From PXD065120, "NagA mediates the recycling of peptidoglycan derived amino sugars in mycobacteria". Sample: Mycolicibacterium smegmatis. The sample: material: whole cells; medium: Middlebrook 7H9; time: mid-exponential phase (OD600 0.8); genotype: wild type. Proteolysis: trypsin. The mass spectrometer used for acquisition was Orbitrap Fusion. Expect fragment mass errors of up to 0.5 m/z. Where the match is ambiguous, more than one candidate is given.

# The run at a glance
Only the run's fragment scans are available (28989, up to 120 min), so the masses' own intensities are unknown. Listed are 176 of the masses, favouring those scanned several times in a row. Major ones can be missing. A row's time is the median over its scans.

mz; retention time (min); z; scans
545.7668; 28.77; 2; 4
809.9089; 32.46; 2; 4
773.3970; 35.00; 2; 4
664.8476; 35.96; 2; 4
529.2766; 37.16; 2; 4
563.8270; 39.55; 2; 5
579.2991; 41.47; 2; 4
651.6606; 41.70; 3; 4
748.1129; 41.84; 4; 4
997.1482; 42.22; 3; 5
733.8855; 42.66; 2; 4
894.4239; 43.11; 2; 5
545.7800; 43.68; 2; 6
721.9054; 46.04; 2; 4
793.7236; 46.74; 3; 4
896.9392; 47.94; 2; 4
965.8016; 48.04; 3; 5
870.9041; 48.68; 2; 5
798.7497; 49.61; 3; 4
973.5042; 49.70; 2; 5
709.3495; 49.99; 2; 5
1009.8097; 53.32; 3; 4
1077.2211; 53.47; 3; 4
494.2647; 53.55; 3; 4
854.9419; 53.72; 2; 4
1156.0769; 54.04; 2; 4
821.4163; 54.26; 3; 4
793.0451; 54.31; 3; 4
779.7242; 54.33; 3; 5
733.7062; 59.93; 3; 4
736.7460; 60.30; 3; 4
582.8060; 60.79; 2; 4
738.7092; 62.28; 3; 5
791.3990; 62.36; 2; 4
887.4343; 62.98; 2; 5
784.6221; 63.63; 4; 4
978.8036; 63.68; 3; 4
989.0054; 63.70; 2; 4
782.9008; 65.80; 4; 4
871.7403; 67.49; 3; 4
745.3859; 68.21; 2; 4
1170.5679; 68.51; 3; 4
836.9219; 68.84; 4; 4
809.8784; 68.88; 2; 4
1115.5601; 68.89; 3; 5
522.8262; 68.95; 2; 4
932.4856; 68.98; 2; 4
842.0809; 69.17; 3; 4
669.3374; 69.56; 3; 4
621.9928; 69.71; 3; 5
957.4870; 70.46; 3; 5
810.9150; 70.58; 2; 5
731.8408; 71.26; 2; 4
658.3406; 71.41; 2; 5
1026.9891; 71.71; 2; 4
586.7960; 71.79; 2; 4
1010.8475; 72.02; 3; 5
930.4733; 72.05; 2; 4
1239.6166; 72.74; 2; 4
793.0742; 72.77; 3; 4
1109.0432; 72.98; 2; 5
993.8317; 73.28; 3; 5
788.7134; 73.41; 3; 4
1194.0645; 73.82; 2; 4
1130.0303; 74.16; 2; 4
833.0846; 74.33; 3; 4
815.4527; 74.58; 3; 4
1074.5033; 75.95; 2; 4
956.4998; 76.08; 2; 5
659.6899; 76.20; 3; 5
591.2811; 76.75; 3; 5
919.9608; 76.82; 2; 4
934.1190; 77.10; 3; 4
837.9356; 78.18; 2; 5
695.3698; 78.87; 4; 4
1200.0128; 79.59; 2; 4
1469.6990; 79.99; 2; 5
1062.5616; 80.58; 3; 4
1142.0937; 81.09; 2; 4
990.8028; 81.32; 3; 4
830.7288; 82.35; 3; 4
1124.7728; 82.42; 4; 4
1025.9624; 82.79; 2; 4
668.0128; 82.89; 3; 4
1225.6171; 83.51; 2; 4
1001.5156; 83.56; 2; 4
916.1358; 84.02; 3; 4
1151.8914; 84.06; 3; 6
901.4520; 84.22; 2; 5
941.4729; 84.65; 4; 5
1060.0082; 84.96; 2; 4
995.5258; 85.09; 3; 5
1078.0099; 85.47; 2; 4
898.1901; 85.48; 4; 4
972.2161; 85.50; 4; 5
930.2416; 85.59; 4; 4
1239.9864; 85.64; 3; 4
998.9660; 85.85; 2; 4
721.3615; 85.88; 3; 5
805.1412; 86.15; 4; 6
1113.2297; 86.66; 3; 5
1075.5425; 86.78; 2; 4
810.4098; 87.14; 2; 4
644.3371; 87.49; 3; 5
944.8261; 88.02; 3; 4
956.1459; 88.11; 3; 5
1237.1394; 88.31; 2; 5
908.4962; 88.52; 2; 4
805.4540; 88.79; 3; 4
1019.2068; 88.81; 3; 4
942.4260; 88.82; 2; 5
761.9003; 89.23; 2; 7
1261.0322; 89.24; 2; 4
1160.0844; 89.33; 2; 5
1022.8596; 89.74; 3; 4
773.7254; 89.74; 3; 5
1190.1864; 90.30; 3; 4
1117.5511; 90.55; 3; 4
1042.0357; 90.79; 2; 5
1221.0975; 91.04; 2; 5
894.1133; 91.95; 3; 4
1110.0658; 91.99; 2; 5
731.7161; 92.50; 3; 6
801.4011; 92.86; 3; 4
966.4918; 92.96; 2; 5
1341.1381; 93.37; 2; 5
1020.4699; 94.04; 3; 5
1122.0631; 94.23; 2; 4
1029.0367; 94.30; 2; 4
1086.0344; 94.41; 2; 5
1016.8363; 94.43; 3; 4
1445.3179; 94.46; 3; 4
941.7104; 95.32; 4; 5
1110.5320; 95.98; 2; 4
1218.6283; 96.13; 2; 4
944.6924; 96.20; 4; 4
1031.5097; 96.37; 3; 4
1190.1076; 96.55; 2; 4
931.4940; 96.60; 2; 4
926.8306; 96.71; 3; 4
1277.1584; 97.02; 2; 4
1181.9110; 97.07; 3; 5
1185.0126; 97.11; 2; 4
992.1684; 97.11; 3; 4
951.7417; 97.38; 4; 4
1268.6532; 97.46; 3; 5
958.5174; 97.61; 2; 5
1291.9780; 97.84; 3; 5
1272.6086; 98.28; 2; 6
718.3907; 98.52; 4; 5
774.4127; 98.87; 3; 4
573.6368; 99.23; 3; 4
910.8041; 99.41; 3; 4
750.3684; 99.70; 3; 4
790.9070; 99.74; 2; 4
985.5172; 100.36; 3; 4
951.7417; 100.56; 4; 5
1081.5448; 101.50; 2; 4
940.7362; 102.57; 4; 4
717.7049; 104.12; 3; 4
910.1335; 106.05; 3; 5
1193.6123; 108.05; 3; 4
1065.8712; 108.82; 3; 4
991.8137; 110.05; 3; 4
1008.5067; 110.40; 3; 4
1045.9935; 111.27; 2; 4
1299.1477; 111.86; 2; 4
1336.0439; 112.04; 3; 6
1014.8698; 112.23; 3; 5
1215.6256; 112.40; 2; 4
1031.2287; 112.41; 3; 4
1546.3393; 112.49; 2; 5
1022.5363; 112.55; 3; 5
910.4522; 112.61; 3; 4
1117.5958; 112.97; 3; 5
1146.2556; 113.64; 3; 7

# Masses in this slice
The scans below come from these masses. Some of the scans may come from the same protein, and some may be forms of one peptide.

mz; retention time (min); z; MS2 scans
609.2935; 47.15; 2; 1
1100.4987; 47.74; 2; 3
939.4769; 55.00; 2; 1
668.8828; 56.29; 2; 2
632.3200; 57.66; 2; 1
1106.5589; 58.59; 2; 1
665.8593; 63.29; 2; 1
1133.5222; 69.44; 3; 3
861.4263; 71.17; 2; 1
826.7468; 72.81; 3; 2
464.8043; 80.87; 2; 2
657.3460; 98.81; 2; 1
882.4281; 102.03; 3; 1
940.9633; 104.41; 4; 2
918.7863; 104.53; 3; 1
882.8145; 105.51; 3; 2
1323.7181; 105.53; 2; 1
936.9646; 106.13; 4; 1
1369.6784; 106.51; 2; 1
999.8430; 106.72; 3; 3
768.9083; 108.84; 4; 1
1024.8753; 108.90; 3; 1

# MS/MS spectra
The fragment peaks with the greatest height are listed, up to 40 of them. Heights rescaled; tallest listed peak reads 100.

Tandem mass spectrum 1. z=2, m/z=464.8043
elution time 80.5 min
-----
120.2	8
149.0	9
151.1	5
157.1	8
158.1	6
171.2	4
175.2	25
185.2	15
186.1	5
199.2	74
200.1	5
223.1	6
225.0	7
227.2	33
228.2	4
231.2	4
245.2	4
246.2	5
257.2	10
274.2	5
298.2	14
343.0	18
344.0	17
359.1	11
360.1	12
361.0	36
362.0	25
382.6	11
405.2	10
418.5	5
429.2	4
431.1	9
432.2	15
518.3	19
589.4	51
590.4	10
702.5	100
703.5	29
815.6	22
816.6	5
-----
Fragment assignments: y1 175.2, y2 274.2, y3 405.2, y4 518.3, y5 589.4, y6 702.5, y7 815.6, b2 227.2, y1-H2O 157.1, y2-NH3 257.2, a2 199.2, y5 M+1 590.4, y6 M+1 703.5, y7 M+1 816.6
Peptide: ILLALMVR, 99%
Protein: Beta-lactamase (MSMEG_2658, A0QVQ7)

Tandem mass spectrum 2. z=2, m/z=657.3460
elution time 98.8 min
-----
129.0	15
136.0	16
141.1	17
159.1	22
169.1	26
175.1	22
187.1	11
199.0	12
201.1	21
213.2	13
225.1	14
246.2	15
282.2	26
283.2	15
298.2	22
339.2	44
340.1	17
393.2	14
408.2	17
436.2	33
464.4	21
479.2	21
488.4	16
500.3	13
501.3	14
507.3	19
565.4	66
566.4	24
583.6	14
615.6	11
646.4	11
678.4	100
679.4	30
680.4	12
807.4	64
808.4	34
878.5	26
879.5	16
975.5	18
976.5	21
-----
Fragment assignments: y1 175.1, y2 246.2, y3 393.2, y4 464.4, y5 565.4, y6 678.4, y7 807.4, y8 878.5, y9 975.5, y9++ 488.4, b2 225.1, b3 282.2, b4 339.2, b5 436.2, b6 507.3, a5 408.2, a6 or y9-H2O++ 479.2, y5 M+1 566.4, y6 M+1 679.4, y7 M+1 808.4, y8 M+1 879.5
Peptide: [-17.0265]-QIGGPAEITAFAR, 99%
Protein: Beta-lactamase (MSMEG_2658, A0QVQ7)

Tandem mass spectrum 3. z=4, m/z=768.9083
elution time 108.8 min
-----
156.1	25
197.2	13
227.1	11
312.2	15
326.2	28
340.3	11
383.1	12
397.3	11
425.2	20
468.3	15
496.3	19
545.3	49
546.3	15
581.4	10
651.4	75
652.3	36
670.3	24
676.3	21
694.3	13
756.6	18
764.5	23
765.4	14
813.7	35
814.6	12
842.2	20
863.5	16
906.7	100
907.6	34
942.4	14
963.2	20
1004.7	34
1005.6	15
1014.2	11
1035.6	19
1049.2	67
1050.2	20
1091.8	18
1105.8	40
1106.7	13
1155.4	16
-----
Fragment assignments: y1 156.1, y3 312.2, y4 425.2, y6 651.4, y6++ 326.2, y7 764.5, y8 863.5, b5 545.3, b9 942.4, b15++ 813.7, b16++ 842.2, b17++ 906.7, b18++ 963.2, b19+++ 676.3, b20++ 1049.2, b21++ 1105.8, b22++ 1155.4, b19-H2O++ 1004.7, b5 M+1 546.3, y6 M+1 652.3, y7 M+1 765.4
Peptide: TRGDDPNADGFRPLIGELTALVLPELGVH, 99%
Protein: Beta-lactamase (MSMEG_2658, A0QVQ7)

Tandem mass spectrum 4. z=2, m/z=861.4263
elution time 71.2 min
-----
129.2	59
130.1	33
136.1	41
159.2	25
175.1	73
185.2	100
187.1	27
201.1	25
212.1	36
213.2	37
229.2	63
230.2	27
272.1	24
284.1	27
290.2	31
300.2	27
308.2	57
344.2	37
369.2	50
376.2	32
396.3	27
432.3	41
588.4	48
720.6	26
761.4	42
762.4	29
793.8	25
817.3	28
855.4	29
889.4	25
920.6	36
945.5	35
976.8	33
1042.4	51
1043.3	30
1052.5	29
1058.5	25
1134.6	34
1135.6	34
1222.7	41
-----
Fragment assignments: y1 175.1, y3 376.2, y8 889.4, y9 1052.5, y11 1222.7, b2 229.2, b3 300.2, b2-NH3 212.1, b4-H2O 369.2, a2 201.1, a3 or y2-NH3 272.1, Y immonium 136.1
Peptide: NNASIGIYAVDLDSNR, 90%
Protein: Beta-lactamase (MSMEG_2658, A0QVQ7)

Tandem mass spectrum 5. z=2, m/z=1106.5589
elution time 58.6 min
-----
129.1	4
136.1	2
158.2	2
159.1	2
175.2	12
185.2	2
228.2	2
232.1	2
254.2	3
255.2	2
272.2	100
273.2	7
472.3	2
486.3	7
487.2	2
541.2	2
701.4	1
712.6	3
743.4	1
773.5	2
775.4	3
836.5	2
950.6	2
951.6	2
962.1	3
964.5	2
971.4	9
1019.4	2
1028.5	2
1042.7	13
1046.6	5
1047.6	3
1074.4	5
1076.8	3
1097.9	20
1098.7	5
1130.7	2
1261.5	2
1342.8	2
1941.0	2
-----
Fragment assignments: y1 175.2, y2 272.2, y5 541.2, b4 486.3, b17 1941.0, b17++ 971.4, y1-NH3 158.2, y2-H2O 254.2, b17-H2O++ 962.1, prec-H2O++ 1097.9, b4 M+1 487.2
Peptide: TRLDRWETELNSAVPGDPR, 60%
Protein: Beta-lactamase (MSMEG_2658, A0QVQ7), if the peptide is right

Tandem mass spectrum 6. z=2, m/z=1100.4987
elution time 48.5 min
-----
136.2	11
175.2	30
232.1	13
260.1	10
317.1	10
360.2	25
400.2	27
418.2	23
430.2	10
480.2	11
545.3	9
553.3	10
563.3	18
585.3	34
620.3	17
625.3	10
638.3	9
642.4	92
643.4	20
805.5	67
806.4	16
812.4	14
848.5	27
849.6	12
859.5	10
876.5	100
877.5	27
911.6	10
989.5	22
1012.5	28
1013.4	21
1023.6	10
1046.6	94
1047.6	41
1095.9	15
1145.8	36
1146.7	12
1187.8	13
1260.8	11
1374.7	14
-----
Fragment assignments: y1 175.2, y3 360.2, y5 585.3, y6 642.4, y7 805.5, y8 876.5, y9 989.5, y10 1046.6, y11 1145.8, y12 1260.8, y13 1374.7, b5 418.2, b7 638.3, y6-NH3 625.3, y8-NH3 859.5, b5-H2O 400.2, b6-H2O 563.3, b7-H2O 620.3, a6 553.3, Y immonium 136.2, y6 M+1 643.4, y7 M+1 806.4, y8 M+1 877.5, y10 M+1 1047.6, y11 M+1 1146.7
Peptide: TGSGDYGSTNDVGIAYGPQGQR, 99%
Protein: Beta-lactamase (MSMEG_2658, A0QVQ7)

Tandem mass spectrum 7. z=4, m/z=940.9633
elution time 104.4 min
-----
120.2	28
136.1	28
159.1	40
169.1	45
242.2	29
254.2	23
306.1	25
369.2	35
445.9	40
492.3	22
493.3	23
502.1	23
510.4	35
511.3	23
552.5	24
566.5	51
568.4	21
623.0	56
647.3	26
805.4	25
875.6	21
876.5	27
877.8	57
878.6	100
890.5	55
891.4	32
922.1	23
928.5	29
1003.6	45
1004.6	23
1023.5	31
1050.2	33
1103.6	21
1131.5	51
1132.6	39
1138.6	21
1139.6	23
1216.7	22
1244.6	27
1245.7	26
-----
Fragment assignments: y4 510.4, y5 647.3, y7 805.4, y8 876.5, y9 1023.5, y10 1138.6, y17++ 928.5, y19++ 1050.2, b7 890.5, b7++ 445.9, b8 1003.6, b8++ 502.1, b9 1131.5, b9++ 566.5, b10 1244.6, b10++ 623.0, y4-H2O 492.3, a9 1103.6, a10 1216.7, y4-NH3 or b8-H2O++ 493.3, y24+++ or y16++ 877.8, F immonium 120.2, Y immonium 136.1, W immonium 159.1, b7 M+1 891.4, b8 M+1 1004.6, b9 M+1 1132.6, b10 M+1 1245.7
Peptide: FDRLTEQLQILTGM[+15.9949]WGTPVGDTFDFAGTHYTVK, 90%
Protein: Monooxygenase (MSMEG_0702, A0QQC1)

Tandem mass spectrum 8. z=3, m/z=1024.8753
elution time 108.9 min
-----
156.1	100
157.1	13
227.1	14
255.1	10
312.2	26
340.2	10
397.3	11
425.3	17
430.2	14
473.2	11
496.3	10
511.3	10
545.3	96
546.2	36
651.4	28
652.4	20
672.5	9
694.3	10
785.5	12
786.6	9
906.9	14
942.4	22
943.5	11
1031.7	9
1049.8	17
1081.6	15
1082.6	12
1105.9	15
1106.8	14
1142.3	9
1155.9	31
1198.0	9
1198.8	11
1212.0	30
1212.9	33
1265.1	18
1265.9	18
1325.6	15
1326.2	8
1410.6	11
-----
Same neutral mass as scan 3, in a different charge state and at about the same time. Recurring here: scan 3's b5, b9, b17++, b21++, y1, y3, y4 and y6.
Fragment assignments: y1 156.1, y2 255.1, y3 312.2, y4 425.3, y6 651.4, y24++ 1265.1, b4 430.2, b5 545.3, b9 942.4, b17++ 906.9, b21++ 1105.9, b23++ 1212.0, b5 M+1 546.2, b9 M+1 943.5
Peptide: TRGDDPNADGFRPLIGELTALVLPELGVH, 90%
Protein: Beta-lactamase (MSMEG_2658, A0QVQ7)

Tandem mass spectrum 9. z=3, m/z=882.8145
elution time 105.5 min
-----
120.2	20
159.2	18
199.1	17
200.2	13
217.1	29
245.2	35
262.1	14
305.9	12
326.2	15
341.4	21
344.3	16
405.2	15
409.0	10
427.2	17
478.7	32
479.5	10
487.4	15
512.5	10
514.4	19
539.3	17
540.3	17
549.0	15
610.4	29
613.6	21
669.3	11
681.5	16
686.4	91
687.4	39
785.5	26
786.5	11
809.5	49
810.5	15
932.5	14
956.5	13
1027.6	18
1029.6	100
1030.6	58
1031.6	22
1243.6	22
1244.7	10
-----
Fragment assignments: y6 686.4, y7 785.5, y8 932.5, y9 1029.6, b5 539.3, b6 610.4, b6++ 305.9, b7 681.5, b7++ 341.4, b8++ 405.2, b9 956.5, b9++ 478.7, b10 1027.6, b10++ 514.4, b12 1243.6, y3-NH3 344.3, y6-NH3 669.3, b8 or b15++ 809.5, F immonium 120.2, y6 M+1 687.4, y7 M+1 786.5, y9 M+1 1030.6, b12 M+1 1244.7
Peptide: RTPALAAQFASEFNIPFVPLDTLK, 90%
Protein: Monooxygenase (MSMEG_0702, A0QQC1)

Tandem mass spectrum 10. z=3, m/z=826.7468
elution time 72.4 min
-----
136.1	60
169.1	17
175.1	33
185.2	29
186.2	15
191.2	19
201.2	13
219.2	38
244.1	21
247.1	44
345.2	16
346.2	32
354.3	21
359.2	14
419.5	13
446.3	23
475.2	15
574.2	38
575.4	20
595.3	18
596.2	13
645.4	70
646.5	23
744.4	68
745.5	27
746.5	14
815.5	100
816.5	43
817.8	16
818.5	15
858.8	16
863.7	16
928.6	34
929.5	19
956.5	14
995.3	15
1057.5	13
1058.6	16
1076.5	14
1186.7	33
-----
Fragment assignments: y1 175.1, y4 446.3, y5 574.2, y6 645.4, y7 744.4, y8 815.5, y9 928.6, b2 247.1, b3 346.2, b4 475.2, b9 956.5, b10 1057.5, b16-H2O++ 858.8, a2 219.2, Y immonium 136.1, y6 M+1 646.5, y7 M+1 745.5, y8 M+1 816.5, y9 M+1 929.5
Peptide: VFVEPQQGATYSDQLAVAQAAER, 99%
Protein: Monooxygenase (MSMEG_0702, A0QQC1)

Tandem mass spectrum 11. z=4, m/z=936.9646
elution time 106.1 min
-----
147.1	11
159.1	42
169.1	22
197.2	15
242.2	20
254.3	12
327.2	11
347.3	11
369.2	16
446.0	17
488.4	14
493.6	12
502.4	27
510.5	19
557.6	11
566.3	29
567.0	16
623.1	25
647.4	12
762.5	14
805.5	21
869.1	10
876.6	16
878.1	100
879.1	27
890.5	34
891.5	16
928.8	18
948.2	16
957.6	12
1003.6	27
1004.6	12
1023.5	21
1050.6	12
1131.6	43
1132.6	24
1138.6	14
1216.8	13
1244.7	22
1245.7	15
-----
Relative to scan 7, this peptide measures about 15.99 Da lighter. The peaks in common include scan 7's b10, b10++, y5, y7, y8, y9, y10 and y17++.
Fragment assignments: y1 147.1, y3 347.3, y5 647.4, y7 805.5, y8 876.6, y9 1023.5, y10 1138.6, y16++ 878.1, y17++ 928.8, b6 762.5, b7 890.5, b7++ 446.0, b8 1003.6, b8++ 502.4, b9 1131.6, b9++ 566.3, b10 1244.7, b10++ 623.1, y16-H2O++ 869.1, y18-H2O++ 948.2, W immonium 159.1, b7 M+1 891.5, b8 M+1 1004.6, b9 M+1 1132.6, b10 M+1 1245.7
Peptide: FDRLTEQLQILTGMWGTPVGDTFDFAGTHYTVK, 90%
Protein: Monooxygenase (MSMEG_0702, A0QQC1)

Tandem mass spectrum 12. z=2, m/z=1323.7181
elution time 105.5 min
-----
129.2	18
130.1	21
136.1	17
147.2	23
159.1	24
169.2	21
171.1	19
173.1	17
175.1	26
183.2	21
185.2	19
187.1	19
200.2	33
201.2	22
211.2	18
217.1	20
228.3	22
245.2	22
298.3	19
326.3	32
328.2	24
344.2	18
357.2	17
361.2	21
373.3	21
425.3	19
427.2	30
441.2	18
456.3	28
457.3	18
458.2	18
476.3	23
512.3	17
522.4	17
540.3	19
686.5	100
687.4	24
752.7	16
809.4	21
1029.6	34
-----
Fragment assignments: y1 147.2, y3 361.2, y4 476.3, y6 686.5, y9 1029.6, b8 809.4, y1-NH3 130.1, y3-NH3 344.2, b5-NH3 522.4, a1 or y1-H2O 129.2, y6 M+1 687.4
Peptide: RTPALAAQFASEFNIPFVPLDTLK, 90%
Protein: Monooxygenase (MSMEG_0702, A0QQC1)

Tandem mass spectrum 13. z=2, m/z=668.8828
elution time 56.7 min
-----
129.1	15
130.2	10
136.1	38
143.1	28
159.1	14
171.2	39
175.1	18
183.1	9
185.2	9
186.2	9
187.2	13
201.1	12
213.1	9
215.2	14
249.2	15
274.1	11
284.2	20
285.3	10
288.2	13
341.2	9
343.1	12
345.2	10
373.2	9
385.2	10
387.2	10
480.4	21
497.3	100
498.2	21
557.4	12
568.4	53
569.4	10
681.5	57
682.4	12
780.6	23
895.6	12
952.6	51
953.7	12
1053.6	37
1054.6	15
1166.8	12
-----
Fragment assignments: y1 175.1, y4 497.3, y5 568.4, y6 681.5, y6++ 341.2, y7 780.6, y8 895.6, y9 952.6, y10 1053.6, y11 1166.8, b2 171.2, b3 284.2, b4 385.2, b6 557.4, y4-NH3 480.4, a2 143.1, y4 M+1 498.2, y5 M+1 569.4, y6 M+1 682.4, y9 M+1 953.7, y10 M+1 1054.6
Peptide: AVLTGDVLAPPQR, 99%
Protein: Beta-lactamase (MSMEG_2658, A0QVQ7)

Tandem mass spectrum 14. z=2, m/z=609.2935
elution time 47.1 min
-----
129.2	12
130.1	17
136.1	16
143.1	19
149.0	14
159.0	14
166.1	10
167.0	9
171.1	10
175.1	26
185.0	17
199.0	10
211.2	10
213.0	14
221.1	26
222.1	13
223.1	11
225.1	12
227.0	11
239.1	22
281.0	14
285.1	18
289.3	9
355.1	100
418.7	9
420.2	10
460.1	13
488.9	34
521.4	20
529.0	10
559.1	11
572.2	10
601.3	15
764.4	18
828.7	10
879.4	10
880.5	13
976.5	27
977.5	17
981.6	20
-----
Fragment assignments: y4 420.2, y5 521.4, y7 764.4, y8 879.4, y9 976.5, y9++ 488.9, b2 129.2, y1-NH3 130.1, W immonium 159.0, y9 M+1 977.5
Peptide: AGLPDGWTSADK, 99%
Protein: Beta-lactamase (MSMEG_2658, A0QVQ7)

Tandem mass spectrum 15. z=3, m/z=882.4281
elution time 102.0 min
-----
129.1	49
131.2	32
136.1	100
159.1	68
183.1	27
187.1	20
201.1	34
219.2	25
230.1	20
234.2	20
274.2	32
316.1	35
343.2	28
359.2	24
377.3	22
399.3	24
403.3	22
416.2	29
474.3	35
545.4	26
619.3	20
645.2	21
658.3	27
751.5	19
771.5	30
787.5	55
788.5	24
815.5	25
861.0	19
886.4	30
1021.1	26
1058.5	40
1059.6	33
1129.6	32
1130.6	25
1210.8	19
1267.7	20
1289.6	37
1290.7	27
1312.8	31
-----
Fragment assignments: y7 815.5, y10 1058.5, y11 1129.6, y12 1289.6, y12++ 645.2, y14++ 751.5, y19++ 1021.1, b2 159.1, b3 274.2, b4-H2O 343.2, b5-H2O 474.3, a2 131.2, Y immonium 136.1, y10 M+1 1059.6, y11 M+1 1130.6, y12 M+1 1290.7
Peptide: SADSMIYSAAFVLC[+57.0215]AGADEAQIAKR, 90%
Protein: Monooxygenase (MSMEG_0702, A0QQC1)

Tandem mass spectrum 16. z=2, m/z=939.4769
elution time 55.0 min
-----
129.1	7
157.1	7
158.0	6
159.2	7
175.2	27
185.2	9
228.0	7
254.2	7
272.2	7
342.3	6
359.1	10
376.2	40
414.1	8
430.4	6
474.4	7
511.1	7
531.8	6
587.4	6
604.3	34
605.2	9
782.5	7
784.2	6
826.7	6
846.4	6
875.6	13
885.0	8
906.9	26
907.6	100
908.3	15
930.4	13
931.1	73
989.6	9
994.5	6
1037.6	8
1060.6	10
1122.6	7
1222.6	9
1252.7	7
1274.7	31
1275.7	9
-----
Against scan 4, the neutral mass is about 156.10 Da heavier. Shared peaks include scan 4's y1, y3 and y11.
Fragment assignments: y1 175.2, y3 376.2, y5 604.3, y11 1222.6, b8 826.7, b8++ 414.1, b9 989.6, b10 1060.6, b12 1274.7, y1-H2O 157.1, y2-NH3 272.2, y4-NH3 474.4, y5-NH3 587.4, b2-NH3 254.2, a1 129.1, prec-H2O++ 930.4, y5 M+1 605.2, b12 M+1 1275.7
Peptide: RNNASIGIYAVDLDSNR, 90%
Protein: Beta-lactamase (MSMEG_2658, A0QVQ7)

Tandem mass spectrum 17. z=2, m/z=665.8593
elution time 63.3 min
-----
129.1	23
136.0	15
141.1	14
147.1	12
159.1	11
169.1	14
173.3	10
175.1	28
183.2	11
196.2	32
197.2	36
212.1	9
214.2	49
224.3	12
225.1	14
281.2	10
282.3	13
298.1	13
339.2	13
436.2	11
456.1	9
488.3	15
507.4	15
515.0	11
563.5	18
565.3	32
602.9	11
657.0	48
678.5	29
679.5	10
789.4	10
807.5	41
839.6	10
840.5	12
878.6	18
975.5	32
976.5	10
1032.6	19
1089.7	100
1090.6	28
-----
Relative to scan 2, the neutral mass is about 17.03 Da heavier. Recurring here: that scan's y1, y5, y6, y7, y8, y9 and y9++.
Fragment assignments: y1 175.1, y5 565.3, y6 678.5, y7 807.5, y8 878.6, y9 975.5, y9++ 488.3, y10 1032.6, y11 1089.7, b2-H2O 224.3, b2-NH3 225.1, b3-H2O 281.2, b3-NH3 282.3, b4-NH3 339.2, b5-NH3 436.2, a2 214.2, prec-H2O++ 657.0, y6 M+1 679.5, y9 M+1 976.5, y11 M+1 1090.6
Peptide: QIGGPAEITAFAR, 99%
Protein: Beta-lactamase (MSMEG_2658, A0QVQ7)

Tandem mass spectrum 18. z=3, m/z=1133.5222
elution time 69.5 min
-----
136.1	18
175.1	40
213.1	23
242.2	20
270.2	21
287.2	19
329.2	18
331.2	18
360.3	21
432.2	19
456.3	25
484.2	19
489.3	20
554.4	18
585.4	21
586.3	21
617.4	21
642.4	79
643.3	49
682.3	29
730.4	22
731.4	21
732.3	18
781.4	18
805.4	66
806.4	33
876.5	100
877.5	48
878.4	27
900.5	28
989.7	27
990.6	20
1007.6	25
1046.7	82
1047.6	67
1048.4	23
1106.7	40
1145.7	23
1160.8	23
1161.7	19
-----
Compared with scan 6, the neutral mass is about 1198.56 Da heavier. The peaks in common include scan 6's y3, y5, y6, y7, y8, y9, y10 and y11.
Fragment assignments: y1 175.1, y3 360.3, y5 585.4, y6 642.4, y7 805.4, y8 876.5, y9 989.7, y10 1046.7, y11 1145.7, b3 242.2, Y immonium 136.1, y7 M+1 806.4, y8 M+1 877.5, y9 M+1 990.6, y10 M+1 1047.6
Peptide: AGLPDGWTSADKTGSGDYGSTNDVGIAYGPQGQR, 90%
Protein: Beta-lactamase (MSMEG_2658, A0QVQ7)

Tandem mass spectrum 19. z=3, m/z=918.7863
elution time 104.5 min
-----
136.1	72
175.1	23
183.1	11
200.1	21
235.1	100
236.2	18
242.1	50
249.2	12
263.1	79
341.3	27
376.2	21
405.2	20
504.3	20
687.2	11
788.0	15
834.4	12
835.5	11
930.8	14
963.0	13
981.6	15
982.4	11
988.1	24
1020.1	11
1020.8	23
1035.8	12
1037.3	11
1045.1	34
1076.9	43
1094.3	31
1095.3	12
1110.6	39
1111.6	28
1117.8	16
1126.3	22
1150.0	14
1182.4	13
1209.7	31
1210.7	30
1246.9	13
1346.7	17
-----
Fragment assignments: y1 175.1, y7 834.4, y8 981.6, y9 1110.6, y10 1209.7, y11 1346.7, y13++ 788.0, y17++ 1020.1, y18++ 1076.9, y19++ 1126.3, y21++ 1246.9, b2 263.1, b3 376.2, b4 504.3, a2 235.1, Y immonium 136.1, y8 M+1 982.4, y9 M+1 1111.6, y10 M+1 1210.7
Peptide: VYLQVLDM[+15.9949]SDLDHVEFFANEVVR, 99%
Protein: Monooxygenase (MSMEG_0702, A0QQC1)

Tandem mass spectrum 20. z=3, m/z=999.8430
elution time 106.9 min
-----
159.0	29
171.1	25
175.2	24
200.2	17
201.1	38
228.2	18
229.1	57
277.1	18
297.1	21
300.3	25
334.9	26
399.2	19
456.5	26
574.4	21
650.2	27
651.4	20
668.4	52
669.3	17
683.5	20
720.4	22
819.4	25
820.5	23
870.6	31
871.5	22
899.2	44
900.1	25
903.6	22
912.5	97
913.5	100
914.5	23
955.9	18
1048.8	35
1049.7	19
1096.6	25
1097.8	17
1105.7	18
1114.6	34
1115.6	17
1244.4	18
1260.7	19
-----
Fragment assignments: y1 175.2, y6 668.4, y6++ 334.9, y8 912.5, y10 1096.6, b2 229.1, b4 399.2, b4++ 200.2, a2 201.1, W immonium 159.0, y6 M+1 669.3
Peptide: VELGLGAGWFEEEHLAYAIPFPPLGER, 60%
Protein: Monooxygenase (MSMEG_0702, A0QQC1), if the peptide is right

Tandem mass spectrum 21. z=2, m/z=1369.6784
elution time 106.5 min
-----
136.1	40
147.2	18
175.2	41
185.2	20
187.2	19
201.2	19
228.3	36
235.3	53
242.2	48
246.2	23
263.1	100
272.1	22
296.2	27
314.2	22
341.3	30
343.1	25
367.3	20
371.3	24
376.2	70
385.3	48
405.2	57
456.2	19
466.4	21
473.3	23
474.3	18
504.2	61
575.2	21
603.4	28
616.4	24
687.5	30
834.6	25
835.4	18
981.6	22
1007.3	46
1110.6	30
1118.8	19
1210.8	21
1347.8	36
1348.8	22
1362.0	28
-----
Against scan 19, this peptide measures about 15.99 Da lighter. Shared peaks include that scan's b2, b3, b4, y1, y7, y8 and y9.
Fragment assignments: y1 175.2, y5 616.4, y6 687.5, y7 834.6, y8 981.6, y9 1110.6, b2 263.1, b3 376.2, b4 504.2, b5 603.4, b2-NH3 246.2, a2 235.3, Y immonium 136.1
Peptide: VYLQVLDMSDLDHVEFFANEVVR, 99%
Protein: Monooxygenase (MSMEG_0702, A0QQC1)

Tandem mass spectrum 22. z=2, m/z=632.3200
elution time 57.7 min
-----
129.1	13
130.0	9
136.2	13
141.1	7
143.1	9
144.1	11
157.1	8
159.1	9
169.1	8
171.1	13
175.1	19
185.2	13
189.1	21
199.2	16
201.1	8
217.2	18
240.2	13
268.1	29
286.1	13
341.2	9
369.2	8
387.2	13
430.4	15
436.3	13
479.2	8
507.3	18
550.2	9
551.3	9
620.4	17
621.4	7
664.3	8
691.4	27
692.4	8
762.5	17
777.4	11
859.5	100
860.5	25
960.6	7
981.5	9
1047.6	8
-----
Fragment assignments: y1 175.1, y4 436.3, y5 507.3, y6 620.4, y7 691.4, y8 762.5, y9 859.5, y9++ 430.4, y10 960.6, y11 1047.6, b2 217.2, y1-H2O 157.1, b2-H2O 199.2, b3-H2O 286.1, b4-H2O 387.2, a2 189.1, y6 M+1 621.4, y7 M+1 692.4, y9 M+1 860.5
Peptide: DTSTPAALAGGFR, 99%
Protein: Beta-lactamase (MSMEG_2658, A0QVQ7)

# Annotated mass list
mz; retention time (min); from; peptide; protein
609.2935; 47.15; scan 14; AGLPDGWTSADK; Beta-lactamase (A0QVQ7)
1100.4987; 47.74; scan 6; TGSGDYGSTNDVGIAYGPQGQR; Beta-lactamase (A0QVQ7)
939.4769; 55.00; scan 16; RNNASIGIYAVDLDSNR; Beta-lactamase (A0QVQ7)
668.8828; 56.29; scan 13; AVLTGDVLAPPQR; Beta-lactamase (A0QVQ7)
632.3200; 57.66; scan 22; DTSTPAALAGGFR; Beta-lactamase (A0QVQ7)
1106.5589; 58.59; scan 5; TRLDRWETELNSAVPGDPR (uncertain); Beta-lactamase (A0QVQ7), if the peptide is right
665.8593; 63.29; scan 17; QIGGPAEITAFAR; Beta-lactamase (A0QVQ7)
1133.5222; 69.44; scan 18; AGLPDGWTSADKTGSGDYGSTNDVGIAYGPQGQR; Beta-lactamase (A0QVQ7)
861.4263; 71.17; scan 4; NNASIGIYAVDLDSNR; Beta-lactamase (A0QVQ7)
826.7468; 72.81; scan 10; VFVEPQQGATYSDQLAVAQAAER; Monooxygenase (A0QQC1)
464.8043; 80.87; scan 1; ILLALMVR; Beta-lactamase (A0QVQ7)
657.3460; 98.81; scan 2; [-17.0265]-QIGGPAEITAFAR; Beta-lactamase (A0QVQ7)
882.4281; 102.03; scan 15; SADSMIYSAAFVLC[+57.0215]AGADEAQIAKR; Monooxygenase (A0QQC1)
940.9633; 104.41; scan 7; FDRLTEQLQILTGM[+15.9949]WGTPVGDTFDFAGTHYTVK; Monooxygenase (A0QQC1)
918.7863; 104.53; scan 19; VYLQVLDM[+15.9949]SDLDHVEFFANEVVR; Monooxygenase (A0QQC1)
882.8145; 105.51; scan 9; RTPALAAQFASEFNIPFVPLDTLK; Monooxygenase (A0QQC1)
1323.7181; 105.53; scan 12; RTPALAAQFASEFNIPFVPLDTLK; Monooxygenase (A0QQC1)
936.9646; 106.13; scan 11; FDRLTEQLQILTGMWGTPVGDTFDFAGTHYTVK; Monooxygenase (A0QQC1)
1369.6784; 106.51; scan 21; VYLQVLDMSDLDHVEFFANEVVR; Monooxygenase (A0QQC1)
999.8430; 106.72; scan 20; VELGLGAGWFEEEHLAYAIPFPPLGER (uncertain); Monooxygenase (A0QQC1), if the peptide is right
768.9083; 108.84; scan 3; TRGDDPNADGFRPLIGELTALVLPELGVH; Beta-lactamase (A0QVQ7)
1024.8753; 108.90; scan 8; TRGDDPNADGFRPLIGELTALVLPELGVH; Beta-lactamase (A0QVQ7)

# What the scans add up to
- Scans 1, 2, 3, 4, 6, 8, 13, 14, 16, 17, 18 and 22: 10 peptides of Beta-lactamase (MSMEG_2658, A0QVQ7). These scans cover residues 42-58, 143-155, 181-206 and 223-293 of its 293 residues. Scan 5 may belong here too.
- Scans 7, 9, 10, 11, 12, 15, 19 and 21: 5 peptides of Monooxygenase (MSMEG_0702, A0QQC1). These scans cover residues 5-27, 126-158, 183-206, 222-246 and 285-307 of its 310 residues. Scan 20 may belong here too.